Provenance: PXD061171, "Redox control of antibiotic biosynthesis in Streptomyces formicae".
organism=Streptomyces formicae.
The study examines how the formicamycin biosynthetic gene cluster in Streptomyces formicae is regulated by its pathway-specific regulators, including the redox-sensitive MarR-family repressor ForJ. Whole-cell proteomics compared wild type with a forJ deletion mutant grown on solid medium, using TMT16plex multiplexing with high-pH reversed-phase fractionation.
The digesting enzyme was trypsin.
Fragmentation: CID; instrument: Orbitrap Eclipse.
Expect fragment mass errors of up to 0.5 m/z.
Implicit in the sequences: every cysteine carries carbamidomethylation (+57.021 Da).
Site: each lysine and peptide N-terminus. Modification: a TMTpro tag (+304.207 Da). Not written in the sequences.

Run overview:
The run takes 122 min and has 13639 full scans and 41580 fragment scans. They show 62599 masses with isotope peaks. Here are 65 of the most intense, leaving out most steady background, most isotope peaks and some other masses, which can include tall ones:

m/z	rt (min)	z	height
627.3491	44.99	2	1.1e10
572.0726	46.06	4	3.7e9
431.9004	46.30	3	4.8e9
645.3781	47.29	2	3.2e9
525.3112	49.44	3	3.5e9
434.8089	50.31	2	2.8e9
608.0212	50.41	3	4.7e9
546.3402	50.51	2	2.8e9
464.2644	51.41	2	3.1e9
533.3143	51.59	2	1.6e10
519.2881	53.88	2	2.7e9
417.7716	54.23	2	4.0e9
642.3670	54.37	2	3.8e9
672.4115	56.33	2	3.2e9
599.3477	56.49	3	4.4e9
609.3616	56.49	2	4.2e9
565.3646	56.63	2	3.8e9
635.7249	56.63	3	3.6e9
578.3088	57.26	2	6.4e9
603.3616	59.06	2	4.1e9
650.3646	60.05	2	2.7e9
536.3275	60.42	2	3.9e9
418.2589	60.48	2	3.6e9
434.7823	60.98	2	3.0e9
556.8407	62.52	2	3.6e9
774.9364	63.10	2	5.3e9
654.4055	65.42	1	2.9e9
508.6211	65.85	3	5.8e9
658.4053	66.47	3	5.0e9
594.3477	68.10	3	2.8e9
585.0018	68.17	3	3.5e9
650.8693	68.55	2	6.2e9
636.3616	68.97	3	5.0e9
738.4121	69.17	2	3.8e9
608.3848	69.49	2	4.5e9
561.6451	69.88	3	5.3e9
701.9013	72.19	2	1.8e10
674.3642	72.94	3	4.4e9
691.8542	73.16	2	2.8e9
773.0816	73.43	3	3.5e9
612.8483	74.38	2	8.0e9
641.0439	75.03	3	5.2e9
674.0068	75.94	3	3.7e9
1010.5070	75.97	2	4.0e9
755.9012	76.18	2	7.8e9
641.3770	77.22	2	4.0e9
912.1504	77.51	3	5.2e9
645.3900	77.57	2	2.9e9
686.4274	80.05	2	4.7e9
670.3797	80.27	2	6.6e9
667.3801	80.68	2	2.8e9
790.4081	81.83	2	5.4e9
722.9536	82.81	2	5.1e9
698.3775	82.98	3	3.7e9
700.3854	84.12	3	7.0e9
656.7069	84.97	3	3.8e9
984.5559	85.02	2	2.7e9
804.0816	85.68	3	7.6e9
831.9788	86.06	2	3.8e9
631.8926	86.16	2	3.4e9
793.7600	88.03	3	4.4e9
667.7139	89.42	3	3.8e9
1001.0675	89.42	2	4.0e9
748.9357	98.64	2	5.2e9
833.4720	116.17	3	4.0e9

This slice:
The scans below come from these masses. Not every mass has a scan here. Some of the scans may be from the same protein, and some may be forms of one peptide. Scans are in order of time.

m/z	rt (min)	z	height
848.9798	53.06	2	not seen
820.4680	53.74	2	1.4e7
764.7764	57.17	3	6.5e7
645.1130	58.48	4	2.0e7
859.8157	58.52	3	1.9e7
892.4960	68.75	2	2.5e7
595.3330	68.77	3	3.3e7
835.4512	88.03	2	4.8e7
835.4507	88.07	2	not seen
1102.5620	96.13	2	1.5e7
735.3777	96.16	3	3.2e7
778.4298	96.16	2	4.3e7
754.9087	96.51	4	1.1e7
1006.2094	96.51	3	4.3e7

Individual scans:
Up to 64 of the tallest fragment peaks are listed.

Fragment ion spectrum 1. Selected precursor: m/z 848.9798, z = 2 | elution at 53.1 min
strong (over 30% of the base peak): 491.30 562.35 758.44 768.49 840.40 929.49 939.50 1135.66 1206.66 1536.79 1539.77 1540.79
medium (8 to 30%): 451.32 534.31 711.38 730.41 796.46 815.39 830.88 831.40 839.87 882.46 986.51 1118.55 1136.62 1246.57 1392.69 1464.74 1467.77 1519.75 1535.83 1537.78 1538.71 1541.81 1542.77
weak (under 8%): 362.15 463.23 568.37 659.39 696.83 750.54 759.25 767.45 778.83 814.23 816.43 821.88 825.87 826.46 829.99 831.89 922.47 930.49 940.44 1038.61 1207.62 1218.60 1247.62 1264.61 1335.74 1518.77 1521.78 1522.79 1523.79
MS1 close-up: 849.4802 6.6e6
Peak identities: 451.32 y1 +K | 711.38 y3 +PY | 768.49 y4 +G | 882.46 y5 +N | 939.50 y6 +G | 1038.61 y7 +V | 1135.66 y8 +P | 568.37 y8²⁺ | 1206.66 y9 +A | 1335.74 y10 +E | 362.15 b1 +G | 491.30 b2 +E | 562.35 b3 +A | 659.39 b4 +P | 758.44 b5 +V | 815.39 b6 +G | 929.49 b7 +N | 986.51 b8 +G | 1246.57 b10 +PY | 750.54 y4-H2O | 922.47 y6-NH3 | 1118.55 y8-NH3 | 463.23 a2 | 534.31 a3 | 730.41 a5 | 1218.60 a10 | 840.40 parent-H2O²⁺ | 759.25 b5+i | 816.43 b6+i | 930.49 b7+i | 940.44 y6+i | 1136.62 y8+i | 1207.62 y9+i | 1247.62 b10+i
Peptide: GEAPVGNGPYK, probability 0.99
Protein: Dipeptide-binding ABC transporter, periplasmic substrate-binding component (KY5_5211, A0A291QEU3)

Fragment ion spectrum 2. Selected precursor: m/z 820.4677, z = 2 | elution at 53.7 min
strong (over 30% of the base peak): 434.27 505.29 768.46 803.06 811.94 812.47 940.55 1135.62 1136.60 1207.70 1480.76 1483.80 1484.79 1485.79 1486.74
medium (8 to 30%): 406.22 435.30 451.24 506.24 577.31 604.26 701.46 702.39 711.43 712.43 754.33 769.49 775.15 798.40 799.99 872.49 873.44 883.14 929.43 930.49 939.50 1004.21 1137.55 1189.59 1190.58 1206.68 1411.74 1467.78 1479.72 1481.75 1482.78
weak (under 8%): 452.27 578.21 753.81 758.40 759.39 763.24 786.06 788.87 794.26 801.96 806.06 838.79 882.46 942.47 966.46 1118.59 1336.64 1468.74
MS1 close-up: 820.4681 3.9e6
Relative to scan 1, the neutral mass is about 57.02 Da lighter. Recurring here: scan 1's y1, y3, y4, y5, y6, y8 and y9. Shifted by that mass: that scan's b2 to 434.27 (b1 here), b3 to 505.29 (b2 here), b5 to 701.46 (b4 here), b6 to 758.40 (b5 here), b7 to 872.49 (b6 here).
Peak identities: 451.24 y1 +K | 711.43 y3 +PY | 768.46 y4 +G | 882.46 y5 +N | 939.50 y6 +G | 1135.62 y8 +PV | 1206.68 y9 +A | 434.27 b1 +E | 505.29 b2 +A | 701.46 b4 +PV | 758.40 b5 +G | 872.49 b6 +N | 929.43 b7 +G | 1189.59 b9 +PY | 1118.59 y8-NH3 | 406.22 a1 | 811.94 parent-H2O²⁺ | 435.30 b1+i | 506.24 b2+i
Peptide: EAPVGNGPYK, probability 0.99
Protein: Dipeptide-binding ABC transporter, periplasmic substrate-binding component (KY5_5211, A0A291QEU3)

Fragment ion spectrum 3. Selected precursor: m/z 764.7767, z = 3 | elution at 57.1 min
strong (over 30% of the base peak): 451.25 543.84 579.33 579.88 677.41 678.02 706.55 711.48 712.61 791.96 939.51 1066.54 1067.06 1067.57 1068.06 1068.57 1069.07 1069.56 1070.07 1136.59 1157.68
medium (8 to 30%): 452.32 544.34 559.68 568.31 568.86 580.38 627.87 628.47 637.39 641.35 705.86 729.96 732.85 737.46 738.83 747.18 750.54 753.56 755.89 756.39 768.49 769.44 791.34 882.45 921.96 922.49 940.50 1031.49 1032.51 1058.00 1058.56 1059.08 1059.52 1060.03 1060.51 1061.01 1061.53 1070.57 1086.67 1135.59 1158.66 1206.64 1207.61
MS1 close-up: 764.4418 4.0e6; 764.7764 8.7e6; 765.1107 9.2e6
Against scan 1, the neutral mass is about 595.36 Da heavier. The peaks in common include that scan's y1, y3, y4, y5, y6, y8, y8²⁺ and y9. Moved by the same mass: scan 1's b2 to 1086.67 (b4 here), b3 to 1157.68 (b5 here).
Peak identities: 451.25 y1 +K | 711.48 y3 +PY | 768.49 y4 +G | 882.45 y5 +N | 939.51 y6 +G | 1135.59 y8 +PV | 568.31 y8²⁺ | 1206.64 y9 +A | 737.46 b1 +K | 1086.67 b4 +YGE | 543.84 b4²⁺ | 1157.68 b5 +A | 579.33 b5²⁺ | 627.87 b6²⁺ +P | 677.41 b7²⁺ +V | 705.86 b8²⁺ +G | 791.34 b10²⁺ +NG | 921.96 b12²⁺ +PY | 452.32 y1+i | 1158.66 b5+i
Peptide: KYGEAPVGNGPYK, probability 0.99
Protein: Dipeptide-binding ABC transporter, periplasmic substrate-binding component (KY5_5211, A0A291QEU3)

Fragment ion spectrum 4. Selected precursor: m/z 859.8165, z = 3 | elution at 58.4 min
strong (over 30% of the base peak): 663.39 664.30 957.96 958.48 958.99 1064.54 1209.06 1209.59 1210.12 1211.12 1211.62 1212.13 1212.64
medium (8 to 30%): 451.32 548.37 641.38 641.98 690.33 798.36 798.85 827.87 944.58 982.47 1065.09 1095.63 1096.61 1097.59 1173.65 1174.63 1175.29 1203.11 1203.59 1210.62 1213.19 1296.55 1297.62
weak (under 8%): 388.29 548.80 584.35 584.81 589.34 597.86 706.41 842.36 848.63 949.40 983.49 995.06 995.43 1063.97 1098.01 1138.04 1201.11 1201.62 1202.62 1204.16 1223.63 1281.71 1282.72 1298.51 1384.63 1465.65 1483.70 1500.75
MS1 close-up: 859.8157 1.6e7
Peak identities: 451.32 y1 +K | 663.39 y3 +PD | 1095.63 y4 +K | 597.86 y5²⁺ +V | 1281.71 y6 +S | 641.38 y6²⁺ | 706.41 y7²⁺ +E | 798.36 y9²⁺ +NA | 944.58 y11²⁺ +YE | 995.06 y12²⁺ +T | 589.34 b3 +GNI | 690.33 b4 +T | 982.47 b6 +YE | 584.35 b8²⁺ +NA | 1296.55 b9 +E | 958.48 b12²⁺ +SVK | 1064.54 b14²⁺ +PD | 548.37 y2-H2O or y4²⁺ | 664.30 y3+i | 983.49 b6+i
Peptide: GNITYENAESVKPDK, probability 0.99
Protein: Dipeptide-binding ABC transporter, periplasmic substrate-binding component (KY5_5211, A0A291QEU3)

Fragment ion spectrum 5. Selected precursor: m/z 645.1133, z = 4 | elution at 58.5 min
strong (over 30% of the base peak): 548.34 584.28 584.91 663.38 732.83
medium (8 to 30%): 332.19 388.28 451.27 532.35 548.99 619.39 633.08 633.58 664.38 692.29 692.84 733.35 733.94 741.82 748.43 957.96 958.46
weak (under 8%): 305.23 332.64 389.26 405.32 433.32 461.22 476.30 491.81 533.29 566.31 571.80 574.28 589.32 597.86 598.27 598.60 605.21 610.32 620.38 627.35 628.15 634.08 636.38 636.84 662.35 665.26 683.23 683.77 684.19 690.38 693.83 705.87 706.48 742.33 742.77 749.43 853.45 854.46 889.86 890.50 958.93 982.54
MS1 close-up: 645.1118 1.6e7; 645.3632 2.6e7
The same neutral mass as scan 4, at another charge and at about the same time. Shared peaks include that scan's b3, b4, b6, b8²⁺, b12²⁺, y1 and y3.
Peak identities: 451.27 y1 +K | 566.31 y2 +D | 663.38 y3 +P | 332.19 y3²⁺ | 705.87 y7²⁺ | 476.30 b2 +GN | 589.32 b3 +I | 690.38 b4 +T | 853.45 b5 +Y | 982.54 b6 +E | 548.99 b7²⁺ +N | 584.28 b8²⁺ +A | 692.29 b10²⁺ +ES | 958.46 b12²⁺ +VK | 741.82 b11²⁺ or y8²⁺ | 664.38 y3+i | 854.46 b5+i
Peptide: GNITYENAESVKPDK, probability 0.99
Protein: Dipeptide-binding ABC transporter, periplasmic substrate-binding component (KY5_5211, A0A291QEU3)

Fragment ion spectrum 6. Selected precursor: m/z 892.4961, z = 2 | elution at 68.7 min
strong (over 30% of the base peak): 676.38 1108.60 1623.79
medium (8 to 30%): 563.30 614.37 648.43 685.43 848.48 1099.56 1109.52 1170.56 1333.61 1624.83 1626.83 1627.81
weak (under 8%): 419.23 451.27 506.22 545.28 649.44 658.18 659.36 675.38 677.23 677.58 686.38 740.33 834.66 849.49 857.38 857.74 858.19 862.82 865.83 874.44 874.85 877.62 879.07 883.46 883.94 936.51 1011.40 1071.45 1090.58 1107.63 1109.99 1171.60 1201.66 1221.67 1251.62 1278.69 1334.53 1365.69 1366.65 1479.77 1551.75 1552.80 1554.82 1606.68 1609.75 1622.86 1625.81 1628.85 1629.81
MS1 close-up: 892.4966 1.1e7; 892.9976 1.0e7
Peak identities: 451.27 y1 +K | 614.37 y2 +Y | 685.43 y3 +A | 848.48 y4 +Y | 1108.60 y6 +PY | 1221.67 y7 +I | 1278.69 y8 +G | 1365.69 y9 +S | 419.23 b1 +N | 563.30 b3 +SG | 676.38 b4 +I | 936.51 b6 +PY | 1099.56 b7 +Y | 1170.56 b8 +A | 1333.61 b9 +Y | 659.36 b4-NH3 | 648.43 a4 | 883.46 parent-H2O²⁺ | 677.23 b4+i | 686.38 y3+i | 849.49 y4+i | 1109.52 y6+i | 1171.60 b8+i | 1334.53 b9+i | 1366.65 y9+i
Peptide: NSGIPYYAYK, probability 0.99
Protein: Dipeptide-binding ABC transporter, periplasmic substrate-binding component (KY5_5211, A0A291QEU3)

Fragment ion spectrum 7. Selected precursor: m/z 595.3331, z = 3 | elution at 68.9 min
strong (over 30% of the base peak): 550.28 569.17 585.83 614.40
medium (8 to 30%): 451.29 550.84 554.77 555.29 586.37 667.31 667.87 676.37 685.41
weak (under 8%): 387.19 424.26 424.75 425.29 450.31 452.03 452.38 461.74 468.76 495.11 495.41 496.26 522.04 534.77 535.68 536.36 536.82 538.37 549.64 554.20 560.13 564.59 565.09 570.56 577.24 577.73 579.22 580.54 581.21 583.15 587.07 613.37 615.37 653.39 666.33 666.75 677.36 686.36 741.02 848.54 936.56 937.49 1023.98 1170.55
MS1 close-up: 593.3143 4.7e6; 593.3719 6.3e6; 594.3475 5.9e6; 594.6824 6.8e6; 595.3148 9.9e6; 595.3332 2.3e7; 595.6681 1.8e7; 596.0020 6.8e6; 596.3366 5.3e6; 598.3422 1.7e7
Same neutral mass as scan 6, in a different charge state and at about the same time. Shared peaks include scan 6's b4, b6, y1, y2 and y3.
Peak identities: 451.29 y1 +K | 614.40 y2 +Y | 685.41 y3 +A | 424.75 y4²⁺ +Y | 554.77 y6²⁺ +PY | 676.37 b4 | 936.56 b6 +PY | 468.76 b6²⁺ | 550.28 b7²⁺ +Y | 585.83 b8²⁺ +A | 667.31 b9²⁺ or y3-H2O | 615.37 y2+i | 677.36 b4+i | 686.36 y3+i | 937.49 b6+i
Peptide: NSGIPYYAYK, probability 0.99
Protein: Dipeptide-binding ABC transporter, periplasmic substrate-binding component (KY5_5211, A0A291QEU3)

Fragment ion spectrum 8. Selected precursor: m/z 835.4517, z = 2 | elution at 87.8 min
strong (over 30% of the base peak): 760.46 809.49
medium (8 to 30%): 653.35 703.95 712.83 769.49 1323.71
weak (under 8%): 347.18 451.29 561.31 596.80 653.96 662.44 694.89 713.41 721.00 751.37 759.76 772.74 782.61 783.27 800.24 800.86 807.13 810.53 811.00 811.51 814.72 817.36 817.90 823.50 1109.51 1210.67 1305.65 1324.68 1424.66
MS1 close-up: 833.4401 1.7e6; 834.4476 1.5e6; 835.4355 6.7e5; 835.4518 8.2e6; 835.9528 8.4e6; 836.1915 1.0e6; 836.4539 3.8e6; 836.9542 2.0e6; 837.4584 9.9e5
Peak identities: 347.18 y3 +TLN | 561.31 y5 +TI | 809.49 y7 +TF | 1109.51 b7 | 1210.67 b8 +T | 1323.71 b9 +I | 1424.66 b10 +T | 1305.65 b9-H2O | 810.53 y7+i | 1324.68 b9+i
Peptide: VVDENTFTITLN, probability 0.85
Protein: Dipeptide-binding ABC transporter, periplasmic substrate-binding component (KY5_5211, A0A291QEU3)

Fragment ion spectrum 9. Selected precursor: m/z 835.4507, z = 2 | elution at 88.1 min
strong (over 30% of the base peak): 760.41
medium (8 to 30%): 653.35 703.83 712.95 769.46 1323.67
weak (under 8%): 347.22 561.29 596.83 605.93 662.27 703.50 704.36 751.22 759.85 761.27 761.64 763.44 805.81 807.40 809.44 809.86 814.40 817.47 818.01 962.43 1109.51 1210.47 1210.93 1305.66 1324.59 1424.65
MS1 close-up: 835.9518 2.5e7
The same precursor as scan 8 and at about the same time. Shared peaks include scan 8's b7, b9, b10, y3, y5 and y7.
Peak identities: 347.22 y3 +TLN | 561.29 y5 +TI | 809.44 y7 +TF | 962.43 b6 | 1109.51 b7 +F | 1323.67 b9 +TI | 1424.65 b10 +T | 1305.66 b9-H2O | 1324.59 b9+i
Peptide: VVDENTFTITLN, probability 0.99
Protein: Dipeptide-binding ABC transporter, periplasmic substrate-binding component (KY5_5211, A0A291QEU3)

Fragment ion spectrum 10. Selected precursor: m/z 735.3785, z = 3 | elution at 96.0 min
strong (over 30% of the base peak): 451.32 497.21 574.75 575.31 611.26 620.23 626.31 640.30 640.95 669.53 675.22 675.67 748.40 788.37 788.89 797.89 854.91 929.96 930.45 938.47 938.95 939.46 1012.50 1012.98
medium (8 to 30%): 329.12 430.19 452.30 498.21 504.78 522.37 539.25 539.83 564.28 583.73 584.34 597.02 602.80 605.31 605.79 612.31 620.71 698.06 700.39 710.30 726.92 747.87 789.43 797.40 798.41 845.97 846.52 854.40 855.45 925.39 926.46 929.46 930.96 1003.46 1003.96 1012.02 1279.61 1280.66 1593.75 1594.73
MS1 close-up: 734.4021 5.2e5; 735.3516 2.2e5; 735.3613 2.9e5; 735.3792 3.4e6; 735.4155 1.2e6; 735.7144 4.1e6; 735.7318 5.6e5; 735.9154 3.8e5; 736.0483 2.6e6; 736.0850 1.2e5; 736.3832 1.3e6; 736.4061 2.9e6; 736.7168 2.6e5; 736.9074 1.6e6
Peak identities: 329.12 y2 +FY | 497.21 y4 +PA | 611.26 y5 +N | 710.30 y6 +V | 925.39 y8 +NT | 504.78 b6²⁺ | 583.73 b8²⁺ +SA | 1279.61 b9 +I | 640.30 b9²⁺ | 747.87 b11²⁺ +NT | 1593.75 b12 +V | 797.89 b12²⁺ | 854.91 b13²⁺ +N | 938.95 b15²⁺ +PA | 1012.50 b16²⁺ +F | 574.75 b8-H2O²⁺ | 788.37 b12-H2O²⁺ | 929.46 b15-H2O²⁺ | 498.21 y4+i | 612.31 y5+i
Peptide: AIEQDFSAINTVNPAFY, probability 0.90
Protein: Dipeptide-binding ABC transporter, periplasmic substrate-binding component (KY5_5211, A0A291QEU3)

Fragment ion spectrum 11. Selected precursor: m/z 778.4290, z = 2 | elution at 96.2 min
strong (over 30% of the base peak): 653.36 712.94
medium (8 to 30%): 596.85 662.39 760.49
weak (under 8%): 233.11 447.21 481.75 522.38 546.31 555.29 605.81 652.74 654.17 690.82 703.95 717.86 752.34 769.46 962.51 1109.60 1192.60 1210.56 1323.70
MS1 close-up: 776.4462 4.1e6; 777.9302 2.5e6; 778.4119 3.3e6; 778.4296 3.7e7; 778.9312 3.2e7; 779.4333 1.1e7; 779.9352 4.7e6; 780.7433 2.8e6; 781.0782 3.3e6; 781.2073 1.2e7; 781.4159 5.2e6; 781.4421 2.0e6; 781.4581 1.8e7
Against scan 9, this peptide measures about 114.04 Da lighter. Shared peaks include that scan's b6, b7 and b9. Shifted by that mass: that scan's y3 to 233.11 (y2 here), y5 to 447.21 (y4 here).
Peak identities: 233.11 y2 +TL | 447.21 y4 +TI | 962.51 b6 | 1109.60 b7 +F | 1210.56 b8 +T | 1323.70 b9 +I | 1192.60 b8-H2O | 769.46 parent-H2O²⁺
Peptide: VVDENTFTITL, probability 0.90
Protein: Dipeptide-binding ABC transporter, periplasmic substrate-binding component (KY5_5211, A0A291QEU3)

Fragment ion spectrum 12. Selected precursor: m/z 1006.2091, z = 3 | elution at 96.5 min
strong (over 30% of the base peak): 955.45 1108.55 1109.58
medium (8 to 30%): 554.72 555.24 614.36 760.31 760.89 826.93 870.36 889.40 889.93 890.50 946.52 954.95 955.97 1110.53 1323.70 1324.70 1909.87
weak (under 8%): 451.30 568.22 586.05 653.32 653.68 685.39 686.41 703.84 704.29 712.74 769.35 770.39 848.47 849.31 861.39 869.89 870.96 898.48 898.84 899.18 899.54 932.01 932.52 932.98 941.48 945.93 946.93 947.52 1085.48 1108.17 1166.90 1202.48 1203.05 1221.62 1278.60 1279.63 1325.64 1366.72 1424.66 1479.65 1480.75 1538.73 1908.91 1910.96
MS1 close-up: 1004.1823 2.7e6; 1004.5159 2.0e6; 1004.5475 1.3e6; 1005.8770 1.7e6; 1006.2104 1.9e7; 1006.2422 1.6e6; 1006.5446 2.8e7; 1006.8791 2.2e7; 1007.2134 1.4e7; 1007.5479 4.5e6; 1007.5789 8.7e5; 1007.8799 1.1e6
Relative to scan 6, this peptide measures about 1232.63 Da heavier. Shared peaks include that scan's y1, y2, y3, y4, y6, y7 and y8. Moved by the same mass: scan 6's b4 to 1908.91 (b15 here).
Peak identities: 451.30 y1 +K | 614.36 y2 +Y | 685.39 y3 +A | 848.47 y4 +Y | 1108.55 y6 +PY | 554.72 y6²⁺ | 1221.62 y7 +I | 1278.60 y8 +G | 1479.65 y10 +NS | 861.39 b5 | 1323.70 b9 | 1424.66 b10 +T | 769.35 b11²⁺ +L | 826.93 b12²⁺ +N | 870.36 b13²⁺ +S | 898.48 b14²⁺ +G | 1908.91 b15 +I | 955.45 b15²⁺ | 703.84 b10-H2O²⁺ | 760.31 b11-H2O²⁺ | 889.40 b14-H2O²⁺ | 849.31 y4+i | 1279.63 y8+i | 1324.70 b9+i | 1480.75 y10+i
Peptide: VVDENTFTITLNSGIPYYAYK, probability 0.99
Protein: Dipeptide-binding ABC transporter, periplasmic substrate-binding component (KY5_5211, A0A291QEU3)

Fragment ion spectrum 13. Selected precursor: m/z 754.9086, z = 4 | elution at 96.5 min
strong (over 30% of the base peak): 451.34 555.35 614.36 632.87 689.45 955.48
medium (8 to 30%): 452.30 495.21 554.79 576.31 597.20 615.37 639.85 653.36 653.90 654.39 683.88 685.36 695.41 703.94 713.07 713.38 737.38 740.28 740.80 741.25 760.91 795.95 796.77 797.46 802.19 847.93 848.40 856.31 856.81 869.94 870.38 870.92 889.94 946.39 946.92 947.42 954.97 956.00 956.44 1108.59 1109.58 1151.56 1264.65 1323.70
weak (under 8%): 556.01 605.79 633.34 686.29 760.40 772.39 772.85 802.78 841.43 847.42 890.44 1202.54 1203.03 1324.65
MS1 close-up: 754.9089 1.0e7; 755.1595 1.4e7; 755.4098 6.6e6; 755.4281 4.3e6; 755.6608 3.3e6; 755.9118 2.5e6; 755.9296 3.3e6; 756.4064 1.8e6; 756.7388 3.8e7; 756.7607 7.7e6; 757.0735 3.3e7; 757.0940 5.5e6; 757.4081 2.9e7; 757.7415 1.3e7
The same neutral mass as scan 12, in a different charge state and at about the same time. Shared peaks include that scan's b13²⁺, b15²⁺, y1, y2, y3, y4, y6 and y6²⁺.
Peak identities: 451.34 y1 +K | 614.36 y2 +Y | 685.36 y3 +A | 848.40 y4 +Y | 1108.59 y6 +PY | 554.79 y6²⁺ | 639.85 y8²⁺ +GI | 740.80 y10²⁺ +NS | 847.93 y12²⁺ +TL | 1109.58 b7 | 605.79 b8²⁺ +T | 1323.70 b9 +I | 713.07 b10²⁺ +T | 869.94 b13²⁺ +LNS | 955.48 b15²⁺ +GI | 703.94 b10-H2O²⁺ | 760.40 b11-H2O²⁺ | 452.30 y1+i | 615.37 y2+i | 686.29 y3+i | 1324.65 b9+i
Peptide: VVDENTFTITLNSGIPYYAYK, probability 0.99
Protein: Dipeptide-binding ABC transporter, periplasmic substrate-binding component (KY5_5211, A0A291QEU3)

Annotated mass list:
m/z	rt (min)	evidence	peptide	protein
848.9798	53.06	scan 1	GEAPVGNGPYK	Dipeptide-binding ABC transporter, periplasmic substrate-binding component (A0A291QEU3)
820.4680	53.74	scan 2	EAPVGNGPYK	Dipeptide-binding ABC transporter, periplasmic substrate-binding component (A0A291QEU3)
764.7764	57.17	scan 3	KYGEAPVGNGPYK	Dipeptide-binding ABC transporter, periplasmic substrate-binding component (A0A291QEU3)
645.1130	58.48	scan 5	GNITYENAESVKPDK	Dipeptide-binding ABC transporter, periplasmic substrate-binding component (A0A291QEU3)
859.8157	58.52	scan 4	GNITYENAESVKPDK	Dipeptide-binding ABC transporter, periplasmic substrate-binding component (A0A291QEU3)
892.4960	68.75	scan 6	NSGIPYYAYK	Dipeptide-binding ABC transporter, periplasmic substrate-binding component (A0A291QEU3)
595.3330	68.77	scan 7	NSGIPYYAYK	Dipeptide-binding ABC transporter, periplasmic substrate-binding component (A0A291QEU3)
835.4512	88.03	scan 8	VVDENTFTITLN	Dipeptide-binding ABC transporter, periplasmic substrate-binding component (A0A291QEU3)
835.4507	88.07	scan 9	VVDENTFTITLN	Dipeptide-binding ABC transporter, periplasmic substrate-binding component (A0A291QEU3)
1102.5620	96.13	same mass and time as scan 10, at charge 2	AIEQDFSAINTVNPAFY	Dipeptide-binding ABC transporter, periplasmic substrate-binding component (A0A291QEU3)
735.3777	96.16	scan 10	AIEQDFSAINTVNPAFY	Dipeptide-binding ABC transporter, periplasmic substrate-binding component (A0A291QEU3)
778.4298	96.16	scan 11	VVDENTFTITL	Dipeptide-binding ABC transporter, periplasmic substrate-binding component (A0A291QEU3)
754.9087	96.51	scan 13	VVDENTFTITLNSGIPYYAYK	Dipeptide-binding ABC transporter, periplasmic substrate-binding component (A0A291QEU3)
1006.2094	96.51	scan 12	VVDENTFTITLNSGIPYYAYK	Dipeptide-binding ABC transporter, periplasmic substrate-binding component (A0A291QEU3)

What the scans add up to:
- Scans 1, 2, 3, 4, 5, 6, 7, 8, 9, 10, 11, 12 and 13: 9 peptides of Dipeptide-binding ABC transporter, periplasmic substrate-binding component (KY5_5211, A0A291QEU3). These scans cover residues 81-95, 167-187, 206-218 and 289-305 of its 541 residues.